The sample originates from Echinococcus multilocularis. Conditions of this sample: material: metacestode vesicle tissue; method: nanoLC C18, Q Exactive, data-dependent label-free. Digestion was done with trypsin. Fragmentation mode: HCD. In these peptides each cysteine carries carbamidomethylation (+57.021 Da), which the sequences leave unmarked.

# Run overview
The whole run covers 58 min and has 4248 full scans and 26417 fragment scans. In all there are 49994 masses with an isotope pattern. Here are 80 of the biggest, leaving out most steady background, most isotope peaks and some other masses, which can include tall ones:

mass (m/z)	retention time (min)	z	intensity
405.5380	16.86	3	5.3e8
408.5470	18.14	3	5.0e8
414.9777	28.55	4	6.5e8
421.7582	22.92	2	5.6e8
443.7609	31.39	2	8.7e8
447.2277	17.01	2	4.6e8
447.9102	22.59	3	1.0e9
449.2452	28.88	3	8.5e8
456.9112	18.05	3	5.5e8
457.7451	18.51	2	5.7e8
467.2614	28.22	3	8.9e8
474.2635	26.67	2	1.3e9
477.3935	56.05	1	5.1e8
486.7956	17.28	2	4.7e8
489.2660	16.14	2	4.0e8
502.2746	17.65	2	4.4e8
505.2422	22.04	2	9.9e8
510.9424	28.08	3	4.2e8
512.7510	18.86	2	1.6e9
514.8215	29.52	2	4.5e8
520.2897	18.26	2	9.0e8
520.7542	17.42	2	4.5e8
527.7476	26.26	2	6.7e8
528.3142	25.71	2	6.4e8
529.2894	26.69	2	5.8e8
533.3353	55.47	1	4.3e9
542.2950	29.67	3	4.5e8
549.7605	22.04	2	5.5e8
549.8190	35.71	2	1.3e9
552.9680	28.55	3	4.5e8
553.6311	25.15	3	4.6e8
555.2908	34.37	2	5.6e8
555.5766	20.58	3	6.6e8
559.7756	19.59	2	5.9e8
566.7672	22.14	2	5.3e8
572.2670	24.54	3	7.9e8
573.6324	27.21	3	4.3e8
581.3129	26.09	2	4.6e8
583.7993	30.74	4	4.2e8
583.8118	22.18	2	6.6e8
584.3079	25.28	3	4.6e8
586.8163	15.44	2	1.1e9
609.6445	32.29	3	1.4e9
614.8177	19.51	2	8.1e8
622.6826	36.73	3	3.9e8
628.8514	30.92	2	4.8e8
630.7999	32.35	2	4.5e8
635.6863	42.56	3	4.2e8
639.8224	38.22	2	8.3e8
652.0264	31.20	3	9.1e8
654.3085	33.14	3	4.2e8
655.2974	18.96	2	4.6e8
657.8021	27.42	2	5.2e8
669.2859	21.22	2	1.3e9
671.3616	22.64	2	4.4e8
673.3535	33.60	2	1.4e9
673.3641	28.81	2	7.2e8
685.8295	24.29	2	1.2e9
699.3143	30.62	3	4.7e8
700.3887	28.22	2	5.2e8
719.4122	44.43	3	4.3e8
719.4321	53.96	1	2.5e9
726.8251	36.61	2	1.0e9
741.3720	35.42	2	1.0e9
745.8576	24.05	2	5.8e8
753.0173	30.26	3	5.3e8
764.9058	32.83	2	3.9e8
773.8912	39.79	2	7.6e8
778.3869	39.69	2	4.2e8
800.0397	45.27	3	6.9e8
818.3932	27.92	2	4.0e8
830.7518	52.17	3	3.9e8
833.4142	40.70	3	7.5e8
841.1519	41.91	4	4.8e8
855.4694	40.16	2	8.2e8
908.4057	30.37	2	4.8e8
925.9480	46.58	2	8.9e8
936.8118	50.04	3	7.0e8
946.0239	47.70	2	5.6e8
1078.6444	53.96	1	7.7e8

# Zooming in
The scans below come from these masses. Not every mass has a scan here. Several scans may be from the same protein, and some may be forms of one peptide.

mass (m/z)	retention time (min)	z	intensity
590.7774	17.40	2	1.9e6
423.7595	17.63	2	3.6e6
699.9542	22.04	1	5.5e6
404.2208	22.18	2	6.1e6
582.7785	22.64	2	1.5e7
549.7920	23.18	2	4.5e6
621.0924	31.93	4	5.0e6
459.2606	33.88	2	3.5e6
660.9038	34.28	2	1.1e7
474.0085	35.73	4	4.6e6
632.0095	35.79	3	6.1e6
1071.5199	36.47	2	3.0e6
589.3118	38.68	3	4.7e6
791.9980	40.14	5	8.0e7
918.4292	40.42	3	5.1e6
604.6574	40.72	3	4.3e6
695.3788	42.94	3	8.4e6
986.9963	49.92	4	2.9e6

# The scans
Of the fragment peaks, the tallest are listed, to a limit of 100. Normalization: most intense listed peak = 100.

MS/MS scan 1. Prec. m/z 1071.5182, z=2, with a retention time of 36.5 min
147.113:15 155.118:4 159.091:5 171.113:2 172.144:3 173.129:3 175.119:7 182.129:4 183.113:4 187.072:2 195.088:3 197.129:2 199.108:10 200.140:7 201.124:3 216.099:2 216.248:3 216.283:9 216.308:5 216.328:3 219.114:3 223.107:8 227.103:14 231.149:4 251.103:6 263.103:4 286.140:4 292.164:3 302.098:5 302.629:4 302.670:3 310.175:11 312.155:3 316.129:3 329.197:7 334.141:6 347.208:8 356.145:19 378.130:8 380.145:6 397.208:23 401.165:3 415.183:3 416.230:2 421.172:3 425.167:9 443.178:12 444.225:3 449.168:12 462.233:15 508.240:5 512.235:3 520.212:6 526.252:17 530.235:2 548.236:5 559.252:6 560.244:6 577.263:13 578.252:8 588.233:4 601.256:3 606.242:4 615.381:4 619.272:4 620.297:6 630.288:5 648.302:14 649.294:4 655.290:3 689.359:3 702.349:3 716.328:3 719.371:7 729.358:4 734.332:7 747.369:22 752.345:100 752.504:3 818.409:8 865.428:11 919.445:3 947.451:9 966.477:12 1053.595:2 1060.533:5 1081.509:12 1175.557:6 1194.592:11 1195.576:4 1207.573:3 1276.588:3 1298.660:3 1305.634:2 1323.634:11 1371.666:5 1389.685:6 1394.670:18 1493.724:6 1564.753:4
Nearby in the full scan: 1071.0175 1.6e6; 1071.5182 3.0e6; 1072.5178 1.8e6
Explained peaks: no assignments
Assignment: no confident match

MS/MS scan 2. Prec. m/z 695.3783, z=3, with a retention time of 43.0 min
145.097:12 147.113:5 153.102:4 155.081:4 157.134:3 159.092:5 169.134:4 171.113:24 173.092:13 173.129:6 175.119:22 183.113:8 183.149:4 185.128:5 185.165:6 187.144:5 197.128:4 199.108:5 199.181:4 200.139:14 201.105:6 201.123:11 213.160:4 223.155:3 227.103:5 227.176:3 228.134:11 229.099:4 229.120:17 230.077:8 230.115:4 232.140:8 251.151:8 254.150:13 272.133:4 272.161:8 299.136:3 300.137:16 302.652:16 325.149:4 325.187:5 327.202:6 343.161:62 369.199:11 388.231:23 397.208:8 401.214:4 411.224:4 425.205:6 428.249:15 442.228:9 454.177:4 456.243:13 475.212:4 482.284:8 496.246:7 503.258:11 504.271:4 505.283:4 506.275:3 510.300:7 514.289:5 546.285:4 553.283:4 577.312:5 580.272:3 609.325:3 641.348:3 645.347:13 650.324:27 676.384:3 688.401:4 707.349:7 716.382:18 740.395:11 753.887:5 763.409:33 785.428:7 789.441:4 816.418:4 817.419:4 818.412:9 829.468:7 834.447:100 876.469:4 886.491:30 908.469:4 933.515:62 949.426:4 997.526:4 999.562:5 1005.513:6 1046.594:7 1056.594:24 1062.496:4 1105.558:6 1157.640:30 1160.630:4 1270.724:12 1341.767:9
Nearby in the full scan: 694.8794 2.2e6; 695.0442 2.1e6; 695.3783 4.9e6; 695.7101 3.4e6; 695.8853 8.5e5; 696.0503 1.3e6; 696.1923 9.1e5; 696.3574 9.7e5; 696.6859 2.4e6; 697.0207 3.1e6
Explained peaks: 886.491: y8 | 1157.640: y11 | 171.113: b2 | 1056.594: y10 | 175.119: y1 | 716.382: y6 | 300.137: internal-PMA | 254.150: b3-H2O | 645.347: y5 | 1270.724: y12 | 369.199: y3 | 228.134: internal-GLG | 1341.767: y13 | 272.161: b3 | 482.284: y4 | 232.140: y2 | 496.246: b6-H2O | 785.428: y15^2+ | 829.468: y7 | 325.187: b4-H2O | 997.526: y20-H2O^2+ | 230.115: internal-TAG | 908.469: b10-H2O | 153.102: b2-H2O
Assignment: AVTAGNPMALTGLGLAYLHGR as its M+1 isotope - 99%
Source protein: Protein sel 1 1 (EmuJ_000104800, A0A087VY66)

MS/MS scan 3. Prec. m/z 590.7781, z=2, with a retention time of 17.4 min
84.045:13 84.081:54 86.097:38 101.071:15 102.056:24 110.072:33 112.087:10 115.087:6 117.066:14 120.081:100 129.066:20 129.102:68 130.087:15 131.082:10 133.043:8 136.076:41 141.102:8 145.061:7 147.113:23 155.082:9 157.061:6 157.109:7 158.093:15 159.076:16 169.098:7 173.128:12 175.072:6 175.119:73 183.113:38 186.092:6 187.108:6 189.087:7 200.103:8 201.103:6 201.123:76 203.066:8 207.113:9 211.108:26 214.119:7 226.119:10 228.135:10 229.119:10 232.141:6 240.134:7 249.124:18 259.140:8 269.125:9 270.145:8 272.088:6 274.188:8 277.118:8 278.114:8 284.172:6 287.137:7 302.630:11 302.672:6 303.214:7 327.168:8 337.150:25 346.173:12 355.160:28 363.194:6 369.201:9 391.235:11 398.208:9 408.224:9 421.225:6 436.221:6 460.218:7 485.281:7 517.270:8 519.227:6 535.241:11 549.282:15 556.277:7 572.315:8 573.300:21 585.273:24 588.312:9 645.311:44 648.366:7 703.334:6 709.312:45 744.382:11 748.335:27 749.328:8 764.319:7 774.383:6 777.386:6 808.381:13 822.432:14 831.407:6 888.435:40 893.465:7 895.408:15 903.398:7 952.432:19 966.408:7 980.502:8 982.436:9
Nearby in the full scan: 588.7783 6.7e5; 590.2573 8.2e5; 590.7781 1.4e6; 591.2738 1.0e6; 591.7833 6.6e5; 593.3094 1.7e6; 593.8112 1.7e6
Explained peaks: 201.123: a2 | 175.119: y1 | 709.312: y5 | 645.311: y5-CH4SO | 888.435: y8-CH4SO | 355.160: y5^2+ | 211.108: b2-H2O | 102.056: a1 | 952.432: y8 | 158.093: y1-NH3 | 895.408: y7 | 549.282: y4 | 101.071: imm Q | 84.045: imm E-H2O | 808.381: y6 | 744.382: y6-CH4SO | 229.119: b2 | 112.087: imm R-NH3 | 274.188: y2 | 133.043: imm C(cam) | 485.281: y4-CH4SO | 157.109: y1-H2O | 421.225: y3
Assignment: EVGSVCQM[Oxidation]VR - 99%
Source protein: Tapeworm specific antigen B (EmuJ_000381500, A0A068XWC8)

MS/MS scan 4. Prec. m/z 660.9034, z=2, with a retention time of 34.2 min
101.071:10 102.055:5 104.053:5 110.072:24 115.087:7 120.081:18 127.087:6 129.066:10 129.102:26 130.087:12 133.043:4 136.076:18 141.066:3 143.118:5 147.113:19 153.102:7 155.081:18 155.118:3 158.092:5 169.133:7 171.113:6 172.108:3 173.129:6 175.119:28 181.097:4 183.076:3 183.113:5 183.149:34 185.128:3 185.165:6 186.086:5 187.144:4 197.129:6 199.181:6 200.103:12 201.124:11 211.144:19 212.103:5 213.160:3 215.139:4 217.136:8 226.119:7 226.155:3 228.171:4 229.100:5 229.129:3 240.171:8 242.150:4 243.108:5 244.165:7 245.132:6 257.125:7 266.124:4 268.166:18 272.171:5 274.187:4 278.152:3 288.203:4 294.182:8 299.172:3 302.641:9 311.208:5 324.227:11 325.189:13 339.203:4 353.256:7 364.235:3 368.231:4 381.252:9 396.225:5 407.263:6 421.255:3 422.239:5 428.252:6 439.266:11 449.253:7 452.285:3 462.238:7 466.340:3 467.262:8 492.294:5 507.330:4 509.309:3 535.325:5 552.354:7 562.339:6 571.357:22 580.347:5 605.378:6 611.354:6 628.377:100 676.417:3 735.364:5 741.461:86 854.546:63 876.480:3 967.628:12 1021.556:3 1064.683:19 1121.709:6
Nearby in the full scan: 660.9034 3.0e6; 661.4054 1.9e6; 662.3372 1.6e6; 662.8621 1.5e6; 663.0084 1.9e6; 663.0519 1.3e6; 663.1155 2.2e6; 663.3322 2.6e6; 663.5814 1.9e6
Explained peaks: 628.377: y6 | 741.461: y7 | 854.546: y8 | 183.149: internal-PI-CO | 175.119: y1 | 571.357: y5 | 211.144: internal-PI | 1064.683: y10 | 155.081: internal-GP | 268.166: internal-GPI | 200.103: b3 | 967.628: y9 | 439.266: a6 | 324.227: internal-PIL | 201.124: internal-TV | 101.071: a2 | 129.066: b2 | 381.252: internal-GPIL | 467.262: b6 | 257.125: b4 | 552.354: y11-H2O^2+ | 449.253: b6-H2O | 226.119: internal-AGP | 611.354: y6-NH3 | 562.339: b7-H2O | 173.129: internal-TV-CO | 1121.709: y11 | 127.087: internal-GP-CO | 171.113: internal-LG | 143.118: internal-LG-CO | 183.113: internal-TV-H2O | 186.086: internal-GAG | 580.347: b7 | 158.092: y1-NH3 | 339.203: internal-AGPI | 274.187: y2 | 229.129: a4 | 172.108: a3
Assignment: AGAGPILLGPTVVR - 99%
Source protein: Protein sel 1 1 (EmuJ_000104800, A0A087VY66)

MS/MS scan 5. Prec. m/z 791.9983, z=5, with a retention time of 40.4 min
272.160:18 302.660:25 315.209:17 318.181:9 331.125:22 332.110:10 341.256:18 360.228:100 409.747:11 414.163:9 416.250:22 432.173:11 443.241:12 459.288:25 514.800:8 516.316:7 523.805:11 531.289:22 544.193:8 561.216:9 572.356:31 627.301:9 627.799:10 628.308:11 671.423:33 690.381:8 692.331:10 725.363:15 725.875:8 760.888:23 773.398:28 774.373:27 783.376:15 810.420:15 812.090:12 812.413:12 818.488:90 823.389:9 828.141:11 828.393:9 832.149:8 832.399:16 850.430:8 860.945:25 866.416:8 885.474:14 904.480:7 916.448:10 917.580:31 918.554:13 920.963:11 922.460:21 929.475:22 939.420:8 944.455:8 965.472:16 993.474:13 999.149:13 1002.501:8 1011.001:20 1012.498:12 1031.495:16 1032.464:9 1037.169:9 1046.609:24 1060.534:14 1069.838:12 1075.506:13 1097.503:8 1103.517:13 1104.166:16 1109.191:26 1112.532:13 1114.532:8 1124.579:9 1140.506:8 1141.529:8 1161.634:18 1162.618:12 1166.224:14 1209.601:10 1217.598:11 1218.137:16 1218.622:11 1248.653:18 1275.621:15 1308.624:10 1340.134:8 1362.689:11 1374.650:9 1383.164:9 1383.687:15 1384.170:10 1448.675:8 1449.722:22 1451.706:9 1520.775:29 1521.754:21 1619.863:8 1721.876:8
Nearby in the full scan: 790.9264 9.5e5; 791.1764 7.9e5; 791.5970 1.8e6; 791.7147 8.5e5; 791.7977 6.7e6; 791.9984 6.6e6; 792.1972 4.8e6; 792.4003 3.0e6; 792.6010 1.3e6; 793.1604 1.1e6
Explained peaks: no assignments
Assignment: no confident match

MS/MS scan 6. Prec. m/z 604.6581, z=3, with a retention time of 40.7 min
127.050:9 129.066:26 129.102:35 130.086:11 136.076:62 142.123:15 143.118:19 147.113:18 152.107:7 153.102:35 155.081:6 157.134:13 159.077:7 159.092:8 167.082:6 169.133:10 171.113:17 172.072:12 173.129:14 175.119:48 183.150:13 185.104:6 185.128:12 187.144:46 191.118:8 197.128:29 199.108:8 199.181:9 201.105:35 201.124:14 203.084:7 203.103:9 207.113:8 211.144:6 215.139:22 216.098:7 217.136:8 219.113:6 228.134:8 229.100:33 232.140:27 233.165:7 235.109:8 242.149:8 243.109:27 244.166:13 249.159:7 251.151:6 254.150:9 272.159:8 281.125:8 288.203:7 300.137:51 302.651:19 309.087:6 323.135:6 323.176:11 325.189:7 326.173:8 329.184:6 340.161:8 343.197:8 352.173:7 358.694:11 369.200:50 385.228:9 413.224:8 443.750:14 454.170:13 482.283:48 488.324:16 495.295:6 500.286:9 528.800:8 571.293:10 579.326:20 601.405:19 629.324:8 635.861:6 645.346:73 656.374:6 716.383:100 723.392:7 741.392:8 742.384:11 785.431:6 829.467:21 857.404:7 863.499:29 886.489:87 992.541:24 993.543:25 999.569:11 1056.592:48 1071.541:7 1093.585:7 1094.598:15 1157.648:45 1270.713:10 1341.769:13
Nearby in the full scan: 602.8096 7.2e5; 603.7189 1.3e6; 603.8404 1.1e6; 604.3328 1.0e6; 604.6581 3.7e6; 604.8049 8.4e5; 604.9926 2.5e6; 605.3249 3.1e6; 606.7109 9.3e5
Explained peaks: 716.383: y6 | 886.489: y8 | 645.346: y5 | 136.076: imm Y | 300.137: internal-PMA | 369.200: y3 | 1056.592: y10 | 482.283: y4 | 175.119: y1 | 187.144: internal-LT-CO | 1157.648: y11 | 201.105: internal-PM-CO | 229.100: internal-PM | 197.128: internal-LT-H2O | 232.140: y2 | 243.109: b3 | 129.066: b2 | 215.139: internal-LT | 829.467: y7 | 579.326: y11^2+ | 143.118: internal-GL-CO | 171.113: internal-GL | 443.750: y8^2+ | 454.170: b5-NH3 | 1341.769: y13 | 157.134: internal-AL-CO | 185.128: internal-AL | 172.072: internal-GN | 358.694: y6^2+ | 999.569: y9 | 323.176: y5^2+ | 1270.713: y12 | 571.293: internal-PMALTG | 500.286: y9^2+ | 254.150: internal-LTG-H2O | 242.149: internal-GLA | 343.197: internal-ALTG | 272.159: internal-LTG | 235.109: internal-AY | 228.134: internal-GLG | 207.113: internal-AY-CO | 528.800: y10^2+ | 413.224: internal-PMAL | 340.161: b4 | 203.084: internal-MA | 159.077: internal-TG | 352.173: y3-NH3 | 185.104: y3^2+ | 329.184: internal-TGLG | 251.151: internal-LH | 323.135: b4-NH3 | 785.431: y15^2+ | 635.861: y12^2+
Assignment: AGNPMALTGLGLAYLHGR - 99%
Source protein: Protein sel 1 1 (EmuJ_000104800, A0A087VY66)

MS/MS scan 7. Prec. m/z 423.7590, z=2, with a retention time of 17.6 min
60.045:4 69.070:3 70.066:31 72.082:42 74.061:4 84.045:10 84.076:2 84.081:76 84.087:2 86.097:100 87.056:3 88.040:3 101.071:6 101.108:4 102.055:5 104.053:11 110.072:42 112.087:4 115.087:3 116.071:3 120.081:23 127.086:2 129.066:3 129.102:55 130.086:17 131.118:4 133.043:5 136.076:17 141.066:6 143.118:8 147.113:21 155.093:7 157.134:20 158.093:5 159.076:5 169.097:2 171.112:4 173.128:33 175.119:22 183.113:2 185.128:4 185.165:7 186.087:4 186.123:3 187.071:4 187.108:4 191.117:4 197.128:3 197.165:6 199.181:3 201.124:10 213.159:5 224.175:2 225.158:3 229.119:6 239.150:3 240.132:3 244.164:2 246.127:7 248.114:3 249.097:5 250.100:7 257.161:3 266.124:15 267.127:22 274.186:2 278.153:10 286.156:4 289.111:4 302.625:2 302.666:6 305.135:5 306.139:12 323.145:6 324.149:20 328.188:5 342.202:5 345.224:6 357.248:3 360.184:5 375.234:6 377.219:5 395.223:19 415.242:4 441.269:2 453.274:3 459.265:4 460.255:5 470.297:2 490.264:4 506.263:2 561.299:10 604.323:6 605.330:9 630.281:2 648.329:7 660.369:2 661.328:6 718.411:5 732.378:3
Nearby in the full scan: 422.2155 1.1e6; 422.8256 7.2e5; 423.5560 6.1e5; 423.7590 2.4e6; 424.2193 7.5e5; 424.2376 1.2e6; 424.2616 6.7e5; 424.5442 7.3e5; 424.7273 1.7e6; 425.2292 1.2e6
Explained peaks: 86.097: imm L/I | 84.081: imm K-NH3 | 129.102: y1-H2O | 72.082: imm V | 147.113: y1 | 130.086: y1-NH3 | 104.053: imm M | 84.045: imm E-H2O | 278.153: y2 | 605.330: y5 | 342.202: internal-LVE | 102.055: imm E | 718.411: y6 | 377.219: y3 | 328.188: internal-VEV | 101.108: a1 | 415.242: p-NH3^2+ | 453.274: b4-NH3 | 225.158: b2-NH3 | 506.263: y4 | 441.269: internal-LVEV | 470.297: b4 | 224.175: b2-H2O
Assignment: KLVEVMK - 99%
Source protein: Tapeworm specific antigen B (EmuJ_000381500, A0A068XWC8)

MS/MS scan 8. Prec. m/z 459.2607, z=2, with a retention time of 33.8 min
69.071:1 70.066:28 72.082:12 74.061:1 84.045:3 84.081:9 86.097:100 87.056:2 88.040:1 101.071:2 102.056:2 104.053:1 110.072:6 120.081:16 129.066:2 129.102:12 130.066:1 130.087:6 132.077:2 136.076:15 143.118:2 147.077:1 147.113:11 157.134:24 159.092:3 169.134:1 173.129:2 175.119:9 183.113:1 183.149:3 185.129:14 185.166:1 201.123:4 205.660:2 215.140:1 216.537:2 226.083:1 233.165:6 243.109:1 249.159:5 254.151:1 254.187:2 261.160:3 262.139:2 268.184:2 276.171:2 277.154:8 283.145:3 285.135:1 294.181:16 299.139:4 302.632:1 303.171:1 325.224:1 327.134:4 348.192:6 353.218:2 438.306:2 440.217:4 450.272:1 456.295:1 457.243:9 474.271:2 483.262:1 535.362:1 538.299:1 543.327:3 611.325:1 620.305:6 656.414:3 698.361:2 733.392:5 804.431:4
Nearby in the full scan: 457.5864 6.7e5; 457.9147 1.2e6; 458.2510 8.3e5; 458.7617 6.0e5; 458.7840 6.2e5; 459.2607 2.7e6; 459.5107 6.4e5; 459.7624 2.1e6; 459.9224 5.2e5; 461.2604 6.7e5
Explained peaks: 86.097: imm L/I | 157.134: a2 | 120.081: imm F | 294.181: y2 | 136.076: imm Y | 185.129: b2 | 129.102: y1-H2O | 147.113: y1 | 457.243: y3 | 84.081: imm K-NH3 | 277.154: y2-NH3 | 620.305: y4 | 348.192: internal-ALY | 130.087: y1-NH3 | 733.392: y5 | 327.134: internal-YY | 299.139: internal-YY-CO | 804.431: y6 | 440.217: y3-NH3 | 276.171: y2-H2O
Assignment: LALYYFK - 99%
Source protein: Protein sel 1 1 (EmuJ_000104800, A0A087VY66)

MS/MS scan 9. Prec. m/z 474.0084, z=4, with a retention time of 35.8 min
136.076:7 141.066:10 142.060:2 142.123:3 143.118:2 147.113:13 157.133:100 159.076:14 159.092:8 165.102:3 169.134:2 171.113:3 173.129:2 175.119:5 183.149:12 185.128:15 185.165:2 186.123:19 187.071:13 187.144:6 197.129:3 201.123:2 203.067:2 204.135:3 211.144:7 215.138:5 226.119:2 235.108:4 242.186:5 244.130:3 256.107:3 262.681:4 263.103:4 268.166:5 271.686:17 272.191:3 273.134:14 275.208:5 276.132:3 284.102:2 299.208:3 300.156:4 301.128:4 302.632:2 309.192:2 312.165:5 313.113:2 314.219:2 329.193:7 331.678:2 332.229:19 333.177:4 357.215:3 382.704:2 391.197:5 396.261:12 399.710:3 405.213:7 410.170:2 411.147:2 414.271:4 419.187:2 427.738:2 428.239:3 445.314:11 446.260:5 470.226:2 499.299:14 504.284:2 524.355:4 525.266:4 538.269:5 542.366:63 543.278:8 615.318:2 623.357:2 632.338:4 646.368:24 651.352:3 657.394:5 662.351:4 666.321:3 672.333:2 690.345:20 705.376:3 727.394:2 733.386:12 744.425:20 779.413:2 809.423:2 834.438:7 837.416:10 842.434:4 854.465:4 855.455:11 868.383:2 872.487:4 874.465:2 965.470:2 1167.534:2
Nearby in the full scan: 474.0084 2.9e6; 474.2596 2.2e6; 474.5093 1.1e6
Explained peaks: 157.133: a2 | 542.366: y5 | 744.425: y7 | 332.229: y3 | 186.123: internal-GK | 271.686: y5^2+ | 185.128: b2 | 159.076: internal-GE-CO | 147.113: y1 | 187.071: internal-GE | 183.149: internal-PL-CO | 396.261: internal-PLGK | 445.314: y4 | 855.455: y8-NH3 | 211.144: internal-PL | 268.166: internal-PLG | 657.394: y6 | 275.208: y2 | 391.197: internal-KDF | 538.269: internal-KDFF | 242.186: internal-IK | 300.156: internal-IGE | 263.103: internal-DF | 872.487: y8 | 235.108: internal-DF-CO | 171.113: internal-IG | 276.132: internal-FQ | 244.130: internal-KD | 299.208: internal-LGK | 705.376: y12^2+ | 357.215: internal-IKD | 504.284: internal-IKDF | 874.465: b8 | 143.118: internal-IG-CO | 314.219: y3-H2O | 203.067: internal-SD | 427.738: y8-H2O^2+ | 410.170: internal-DFF | 727.394: b7
Assignment: AIGEIKDFFQSDPLGKK - 99%
Source protein: Tapeworm specific antigen B (EmuJ_000381500, A0A068XWC8)

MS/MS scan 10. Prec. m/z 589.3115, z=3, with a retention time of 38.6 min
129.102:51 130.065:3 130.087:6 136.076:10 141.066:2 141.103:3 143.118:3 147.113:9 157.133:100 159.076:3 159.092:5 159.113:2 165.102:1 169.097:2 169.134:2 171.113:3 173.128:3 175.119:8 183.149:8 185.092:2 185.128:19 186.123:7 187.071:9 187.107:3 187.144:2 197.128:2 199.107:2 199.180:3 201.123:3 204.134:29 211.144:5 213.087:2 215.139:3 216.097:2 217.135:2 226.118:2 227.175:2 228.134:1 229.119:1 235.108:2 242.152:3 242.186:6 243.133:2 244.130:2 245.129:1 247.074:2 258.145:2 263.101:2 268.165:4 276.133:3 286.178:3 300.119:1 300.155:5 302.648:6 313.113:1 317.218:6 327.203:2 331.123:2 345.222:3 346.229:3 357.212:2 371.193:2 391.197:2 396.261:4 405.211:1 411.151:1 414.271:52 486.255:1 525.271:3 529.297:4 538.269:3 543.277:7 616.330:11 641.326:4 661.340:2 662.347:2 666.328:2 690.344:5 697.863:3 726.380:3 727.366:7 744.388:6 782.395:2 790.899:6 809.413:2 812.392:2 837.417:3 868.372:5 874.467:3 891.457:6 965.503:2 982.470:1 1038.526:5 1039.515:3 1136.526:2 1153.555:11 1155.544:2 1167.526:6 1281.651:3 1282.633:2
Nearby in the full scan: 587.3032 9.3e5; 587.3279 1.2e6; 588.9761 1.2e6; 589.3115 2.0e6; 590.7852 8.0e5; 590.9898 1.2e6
Explained peaks: 157.133: a2 | 414.271: y4 | 129.102: y1-H2O | 204.134: y2 | 185.128: b2 | 1153.555: y10 | 616.330: y6 | 147.113: y1 | 187.071: internal-GE | 183.149: internal-PL-CO | 727.366: y7-NH3 | 186.123: y2-H2O | 744.388: y7 | 242.186: internal-IK | 317.218: y3 | 891.457: y8 | 790.899: y14^2+ | 130.087: y1-NH3 | 211.144: internal-PL | 300.155: y6-NH3^2+ | 1038.526: y9 | 641.326: y11^2+ | 396.261: y4-H2O | 268.165: internal-PLG | 529.297: y5 | 159.076: internal-GE-CO | 215.139: internal-EI-CO | 143.118: internal-IG-CO | 726.380: y7-H2O | 1281.651: y11 | 242.152: b3 | 874.467: b8 | 697.863: y12^2+ | 276.133: internal-FQ | 187.107: y2-NH3 | 171.113: internal-IG | 538.269: internal-KDFF | 357.212: internal-IKD | 391.197: internal-KDF | 213.087: internal-DP | 216.097: internal-QS | 243.133: internal-EI | 244.130: internal-KD | 371.193: b4 | 185.092: internal-DP-CO | 159.113: y3^2+ | 331.123: internal-QSD | 1136.526: y10-NH3 | 263.101: internal-DF | 235.108: internal-DF-CO | 782.395: y14-NH3^2+ | 486.255: internal-EIKD | 313.113: internal-QSD-H2O | 300.119: internal-SDP
Assignment: AIGEIKDFFQSDPLGK as its M+1 isotope - 99%
Source protein: Tapeworm specific antigen B (EmuJ_000381500, A0A068XWC8)

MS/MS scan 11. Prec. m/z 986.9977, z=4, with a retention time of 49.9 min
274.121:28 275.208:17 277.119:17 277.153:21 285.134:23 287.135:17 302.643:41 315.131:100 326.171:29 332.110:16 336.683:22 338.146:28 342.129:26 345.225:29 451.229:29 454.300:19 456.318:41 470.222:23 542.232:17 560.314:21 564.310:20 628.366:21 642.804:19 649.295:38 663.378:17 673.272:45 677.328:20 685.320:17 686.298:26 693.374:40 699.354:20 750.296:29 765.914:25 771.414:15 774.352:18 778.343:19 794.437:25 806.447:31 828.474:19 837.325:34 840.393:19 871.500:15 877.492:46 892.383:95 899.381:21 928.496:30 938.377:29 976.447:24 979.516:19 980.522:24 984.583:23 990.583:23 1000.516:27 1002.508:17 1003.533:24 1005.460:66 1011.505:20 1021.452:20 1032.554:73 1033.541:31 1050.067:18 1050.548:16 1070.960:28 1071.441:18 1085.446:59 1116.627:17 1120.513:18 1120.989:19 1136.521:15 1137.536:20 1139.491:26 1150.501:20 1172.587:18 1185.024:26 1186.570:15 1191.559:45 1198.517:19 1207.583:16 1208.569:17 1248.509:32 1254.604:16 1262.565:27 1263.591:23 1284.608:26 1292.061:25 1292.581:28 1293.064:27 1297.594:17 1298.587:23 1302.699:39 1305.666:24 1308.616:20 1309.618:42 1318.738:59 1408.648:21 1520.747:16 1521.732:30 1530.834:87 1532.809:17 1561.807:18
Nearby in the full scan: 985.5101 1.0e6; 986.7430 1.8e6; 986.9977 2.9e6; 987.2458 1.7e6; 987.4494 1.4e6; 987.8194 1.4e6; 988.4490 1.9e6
Explained peaks: 1530.834: y13 | 877.492: y7 | 1309.618: b14 | 693.374: y5 | 806.447: y6 | 928.496: y16^2+ | 1000.516: y18^2+ | 1139.491: b12 | 765.914: y13^2+ | 1305.666: y11 | 976.447: b11 | 990.583: y8 | 774.352: b9 | 1050.067: y19^2+ | 685.320: b8-H2O
Assignment: AAESGSSLAMAYLGEMYLVGSPEVPKDEALALNYLQR as its M+1 isotope - 90%
Source protein: Protein sel 1 1 (EmuJ_000104800, A0A087VY66)

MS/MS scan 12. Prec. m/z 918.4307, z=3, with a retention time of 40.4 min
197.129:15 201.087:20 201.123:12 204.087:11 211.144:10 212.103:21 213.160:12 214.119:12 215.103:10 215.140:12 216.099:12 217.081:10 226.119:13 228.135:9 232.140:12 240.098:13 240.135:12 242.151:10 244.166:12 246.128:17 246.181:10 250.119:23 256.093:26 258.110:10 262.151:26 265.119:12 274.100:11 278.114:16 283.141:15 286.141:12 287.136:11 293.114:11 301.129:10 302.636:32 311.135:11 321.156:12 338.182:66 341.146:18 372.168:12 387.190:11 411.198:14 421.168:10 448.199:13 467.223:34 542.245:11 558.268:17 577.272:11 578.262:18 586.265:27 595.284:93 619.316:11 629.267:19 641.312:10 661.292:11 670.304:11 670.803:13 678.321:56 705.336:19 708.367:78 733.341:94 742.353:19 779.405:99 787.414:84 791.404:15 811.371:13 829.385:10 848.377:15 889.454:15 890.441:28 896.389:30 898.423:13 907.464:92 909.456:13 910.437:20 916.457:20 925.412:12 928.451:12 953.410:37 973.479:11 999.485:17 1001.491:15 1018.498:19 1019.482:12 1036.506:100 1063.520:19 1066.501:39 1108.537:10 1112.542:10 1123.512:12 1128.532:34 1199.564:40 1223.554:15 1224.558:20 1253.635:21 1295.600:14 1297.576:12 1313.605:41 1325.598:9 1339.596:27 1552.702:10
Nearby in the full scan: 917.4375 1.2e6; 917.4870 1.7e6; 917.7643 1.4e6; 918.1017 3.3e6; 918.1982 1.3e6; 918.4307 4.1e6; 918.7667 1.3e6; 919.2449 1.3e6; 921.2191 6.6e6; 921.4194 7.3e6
Explained peaks: 1036.506: y8 | 779.405: y6 | 733.341: b6 | 595.284: y4 | 907.464: y7 | 708.367: y5 | 338.182: y2 | 1313.605: y10 | 1199.564: y9 | 1066.501: b9 | 953.410: b8 | 467.223: y3 | 896.389: b7 | 890.441: y7-NH3 | 586.265: b5 | 1339.596: b12 | 250.119: internal-NY-CO | 1224.558: b11 | 705.336: a6 | 1018.498: y8-H2O | 578.262: y4-NH3 | 558.268: a5 | 278.114: internal-NY | 889.454: y7-H2O | 1295.600: y10-H2O | 448.199: internal-YHF | 670.803: b12^2+ isotope | 240.098: internal-EQ-H2O | 286.141: b3 | 321.156: y2-NH3 | 1123.512: b10 | 214.119: internal-VN | 1019.482: y8-NH3 | 265.119: internal-YE-CO | 928.451: y16^2+ | 387.190: internal-LGTD | 661.292: b12-H2O^2+ | 670.304: b12^2+ | 577.272: y4-H2O | 293.114: internal-YE | 242.151: internal-IQ | 258.110: internal-EQ | 1552.702: b14 | 217.081: internal-TD | 215.103: internal-DV | 301.129: internal-YH | 228.135: internal-GLG
Assignment: LGDYHFYGLGTDVNYEQAIQEYR as its M+2 isotope - 99%
Source protein: Protein sel 1 1 (EmuJ_000104800, A0A087VY66)

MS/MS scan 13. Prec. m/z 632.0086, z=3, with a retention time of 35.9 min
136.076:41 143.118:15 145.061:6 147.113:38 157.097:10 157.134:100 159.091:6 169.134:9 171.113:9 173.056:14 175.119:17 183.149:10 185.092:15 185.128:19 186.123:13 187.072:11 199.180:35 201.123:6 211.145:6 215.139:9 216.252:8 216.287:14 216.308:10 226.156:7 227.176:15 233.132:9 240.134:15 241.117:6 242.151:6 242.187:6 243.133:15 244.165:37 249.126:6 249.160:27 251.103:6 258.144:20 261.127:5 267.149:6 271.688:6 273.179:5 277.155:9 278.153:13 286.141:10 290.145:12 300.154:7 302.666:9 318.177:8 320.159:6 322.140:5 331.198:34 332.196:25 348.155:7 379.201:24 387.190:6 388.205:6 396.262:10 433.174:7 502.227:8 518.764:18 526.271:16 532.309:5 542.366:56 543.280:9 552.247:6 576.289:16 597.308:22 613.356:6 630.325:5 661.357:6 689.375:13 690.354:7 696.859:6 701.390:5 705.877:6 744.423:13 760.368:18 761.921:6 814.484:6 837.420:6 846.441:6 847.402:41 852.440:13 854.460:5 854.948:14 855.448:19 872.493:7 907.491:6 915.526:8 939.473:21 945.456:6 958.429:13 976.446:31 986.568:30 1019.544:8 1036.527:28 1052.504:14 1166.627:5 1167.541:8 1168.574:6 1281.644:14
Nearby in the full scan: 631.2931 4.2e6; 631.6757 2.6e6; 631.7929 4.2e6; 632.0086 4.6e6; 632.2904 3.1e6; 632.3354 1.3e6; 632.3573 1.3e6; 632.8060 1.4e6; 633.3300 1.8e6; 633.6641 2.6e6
Explained peaks: 157.134: a2 | 542.366: y5 | 147.113: y1 | 185.128: b2 | 855.448: y8-NH3 | 1281.644: y11 | 854.948: y15^2+ | 744.423: y7 | 396.262: internal-PLGK | 1019.544: y9 | 300.154: internal-IGE | 872.493: y8 | 271.688: y5^2+ | 846.441: y15-NH3^2+ | 242.151: b3 | 696.859: y12-NH3^2+ | 761.921: y13^2+ | 854.460: y8-H2O | 1166.627: y10
Assignment: AIGEIKDFFQSDPLGKK as its M+1 isotope - 99%
Source protein: Tapeworm specific antigen B (EmuJ_000381500, A0A068XWC8)

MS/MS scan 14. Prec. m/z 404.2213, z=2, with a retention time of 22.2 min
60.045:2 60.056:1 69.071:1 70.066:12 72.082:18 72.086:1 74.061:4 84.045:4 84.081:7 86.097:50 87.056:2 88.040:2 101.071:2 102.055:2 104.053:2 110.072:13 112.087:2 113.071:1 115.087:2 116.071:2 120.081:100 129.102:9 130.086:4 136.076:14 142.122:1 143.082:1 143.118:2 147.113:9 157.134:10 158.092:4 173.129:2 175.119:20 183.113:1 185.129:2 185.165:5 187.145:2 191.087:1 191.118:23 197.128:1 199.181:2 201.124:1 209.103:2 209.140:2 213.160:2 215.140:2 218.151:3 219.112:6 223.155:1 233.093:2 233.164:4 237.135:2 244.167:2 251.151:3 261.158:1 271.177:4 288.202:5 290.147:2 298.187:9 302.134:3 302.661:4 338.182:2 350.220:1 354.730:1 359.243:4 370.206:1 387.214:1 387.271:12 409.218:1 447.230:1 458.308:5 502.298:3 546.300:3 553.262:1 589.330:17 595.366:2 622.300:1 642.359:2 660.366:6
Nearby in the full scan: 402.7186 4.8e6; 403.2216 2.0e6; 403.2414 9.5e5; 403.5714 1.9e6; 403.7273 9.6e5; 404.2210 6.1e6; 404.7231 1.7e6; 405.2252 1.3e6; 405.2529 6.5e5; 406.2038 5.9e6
Explained peaks: 120.081: imm F | 86.097: imm L/I | 191.118: a2 | 175.119: y1 | 72.082: imm V | 589.330: y5 | 387.271: y3 | 660.366: y6 | 219.112: b2 | 185.165: internal-VL-CO | 288.202: y2 | 271.177: y2-NH3 | 158.092: y1-NH3 | 502.298: y4 | 302.134: internal-SDV | 112.087: imm R-NH3 | 642.359: y6-H2O | 213.160: internal-VL | 88.040: imm D | 60.045: imm S
Assignment: FASDVLR - 99%
Source protein: Protein sel 1 1 (EmuJ_000104800, A0A087VY66)

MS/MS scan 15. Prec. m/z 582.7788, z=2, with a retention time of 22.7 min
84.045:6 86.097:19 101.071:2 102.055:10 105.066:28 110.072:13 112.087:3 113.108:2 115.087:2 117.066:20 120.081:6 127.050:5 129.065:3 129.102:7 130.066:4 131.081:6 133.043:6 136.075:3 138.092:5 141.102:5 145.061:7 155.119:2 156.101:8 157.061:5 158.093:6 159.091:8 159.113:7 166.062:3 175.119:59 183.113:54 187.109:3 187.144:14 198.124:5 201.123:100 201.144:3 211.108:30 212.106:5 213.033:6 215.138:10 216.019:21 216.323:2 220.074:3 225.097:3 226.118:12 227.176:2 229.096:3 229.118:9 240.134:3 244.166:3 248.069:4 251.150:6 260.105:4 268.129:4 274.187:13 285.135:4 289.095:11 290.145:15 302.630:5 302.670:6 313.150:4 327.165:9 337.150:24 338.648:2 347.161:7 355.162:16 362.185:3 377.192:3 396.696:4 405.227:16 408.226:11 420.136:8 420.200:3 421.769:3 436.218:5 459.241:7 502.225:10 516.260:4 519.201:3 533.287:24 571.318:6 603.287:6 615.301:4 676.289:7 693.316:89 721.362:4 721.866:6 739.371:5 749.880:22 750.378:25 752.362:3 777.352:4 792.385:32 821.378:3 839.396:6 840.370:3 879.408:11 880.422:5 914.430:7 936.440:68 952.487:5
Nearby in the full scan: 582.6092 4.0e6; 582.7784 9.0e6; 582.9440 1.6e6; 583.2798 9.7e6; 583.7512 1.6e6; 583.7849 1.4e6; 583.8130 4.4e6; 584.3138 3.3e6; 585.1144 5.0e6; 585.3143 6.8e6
Against scan 3, this peptide measures about 16.00 Da lighter. Shared peaks include scan 3's b2, y1 and y2. Moved by the same mass, divided by the ion's charge: scan 3's y3 to 405.227, y4 to 533.287, y5 to 693.316, y5^2+ to 347.161, y6 to 792.385.
Explained peaks: 201.123: a2 | 693.316: y5 | 936.440: y8 | 175.119: y1 | 792.385: y6 | 211.108: b2-H2O | 533.287: y4 | 117.066: internal-GS-CO | 405.227: y3 | 355.162: b4-H2O | 274.187: y2 | 289.095: internal-CQ | 102.055: a1 | 229.118: b2 | 420.136: internal-CQM | 159.113: internal-SV-CO | 676.289: y5-NH3 | 347.161: y5^2+ | 145.061: internal-GS | 84.045: imm E-H2O | 133.043: imm C(cam) | 158.093: y1-NH3 | 127.050: internal-GS-H2O | 268.129: b3-H2O | 260.105: internal-VC | 396.696: y6^2+ | 516.260: y4-NH3 | 112.087: imm R-NH3 | 187.109: internal-SV | 101.071: imm Q | 338.648: y5-NH3^2+
Assignment: EVGSVCQMVR - 99%
Source protein: Tapeworm specific antigen B (EmuJ_000381500, A0A068XWC8)

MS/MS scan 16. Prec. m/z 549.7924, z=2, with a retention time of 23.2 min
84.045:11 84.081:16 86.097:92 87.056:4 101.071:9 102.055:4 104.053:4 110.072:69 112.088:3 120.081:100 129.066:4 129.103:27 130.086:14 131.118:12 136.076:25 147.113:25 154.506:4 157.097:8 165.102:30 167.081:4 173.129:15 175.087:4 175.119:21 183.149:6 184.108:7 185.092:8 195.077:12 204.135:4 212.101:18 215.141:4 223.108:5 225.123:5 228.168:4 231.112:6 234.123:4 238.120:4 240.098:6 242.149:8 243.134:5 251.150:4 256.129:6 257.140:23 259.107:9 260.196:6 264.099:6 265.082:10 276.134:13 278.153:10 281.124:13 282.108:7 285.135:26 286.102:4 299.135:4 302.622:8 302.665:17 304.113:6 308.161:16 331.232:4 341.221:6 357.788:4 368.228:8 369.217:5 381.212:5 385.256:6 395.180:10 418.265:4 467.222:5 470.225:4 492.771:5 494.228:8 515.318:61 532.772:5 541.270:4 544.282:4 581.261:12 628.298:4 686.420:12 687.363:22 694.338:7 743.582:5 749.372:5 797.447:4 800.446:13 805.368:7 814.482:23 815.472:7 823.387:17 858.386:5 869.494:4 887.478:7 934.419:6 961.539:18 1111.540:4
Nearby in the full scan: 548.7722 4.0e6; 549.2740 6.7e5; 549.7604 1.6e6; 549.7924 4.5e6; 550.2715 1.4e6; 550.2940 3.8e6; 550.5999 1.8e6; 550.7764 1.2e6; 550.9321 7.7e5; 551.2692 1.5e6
Explained peaks: 86.097: imm L/I | 515.318: y5 | 129.103: y1-H2O | 147.113: y1 | 687.363: y7 | 212.101: b2 | 84.081: imm K-NH3 | 130.086: y1-NH3 | 281.124: b3-H2O | 800.446: y8 | 195.077: b2-NH3 | 282.108: b3-NH3 | 184.108: a2 | 887.478: y9 | 256.129: internal-PSA | 260.196: y2 | 492.771: y10^2+ | 87.056: a1 | 299.135: b3 | 418.265: y4 | 238.120: internal-PSA-H2O | 331.232: y3 | 541.270: p-NH3^2+ | 470.225: internal-PSLGD
Assignment: NPSLGDPSALK - 99%
Source protein: Protein sel 1 1 (EmuJ_000104800, A0A087VY66)
Apparently also in the isolation window: FQEISSEMK (2+), giving 276.134: b2 | 278.153: y2 | 494.228: y4 | 581.261: y5 | 694.338: y6 | 823.387: y7

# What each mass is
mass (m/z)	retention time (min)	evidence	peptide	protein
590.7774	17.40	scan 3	EVGSVCQM[Oxidation]VR	Tapeworm specific antigen B (A0A068XWC8)
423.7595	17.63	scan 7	KLVEVMK	Tapeworm specific antigen B (A0A068XWC8)
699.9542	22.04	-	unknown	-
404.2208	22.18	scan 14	FASDVLR	Protein sel 1 1 (A0A087VY66)
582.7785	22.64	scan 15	EVGSVCQMVR	Tapeworm specific antigen B (A0A068XWC8)
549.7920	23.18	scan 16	NPSLGDPSALK	Protein sel 1 1 (A0A087VY66)
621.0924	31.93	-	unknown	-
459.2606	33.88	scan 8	LALYYFK	Protein sel 1 1 (A0A087VY66)
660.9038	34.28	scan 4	AGAGPILLGPTVVR	Protein sel 1 1 (A0A087VY66)
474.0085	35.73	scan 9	AIGEIKDFFQSDPLGKK	Tapeworm specific antigen B (A0A068XWC8)
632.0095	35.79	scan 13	AIGEIKDFFQSDPLGKK as its M+1 isotope	Tapeworm specific antigen B (A0A068XWC8)
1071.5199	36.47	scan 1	unknown	-
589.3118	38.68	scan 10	AIGEIKDFFQSDPLGK as its M+1 isotope	Tapeworm specific antigen B (A0A068XWC8)
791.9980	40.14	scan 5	unknown	-
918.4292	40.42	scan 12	LGDYHFYGLGTDVNYEQAIQEYR as its M+2 isotope	Protein sel 1 1 (A0A087VY66)
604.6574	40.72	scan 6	AGNPMALTGLGLAYLHGR	Protein sel 1 1 (A0A087VY66)
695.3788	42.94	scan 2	AVTAGNPMALTGLGLAYLHGR as its M+1 isotope	Protein sel 1 1 (A0A087VY66)
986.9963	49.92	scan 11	AAESGSSLAMAYLGEMYLVGSPEVPKDEALALNYLQR as its M+1 isotope	Protein sel 1 1 (A0A087VY66)

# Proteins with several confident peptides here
- Scans 2, 4, 6, 8, 11, 12, 14 and 16: 8 peptides of Protein sel 1 1 (EmuJ_000104800, A0A087VY66). These scans cover residues 7-17, 145-158, 219-225, 227-284 and 457-486 of its 599 residues.
- Scans 3, 7, 9, 10, 13 and 15: 4 peptides of Tapeworm specific antigen B (EmuJ_000381500, A0A068XWC8). These scans cover residues 37-69 of its 88 residues.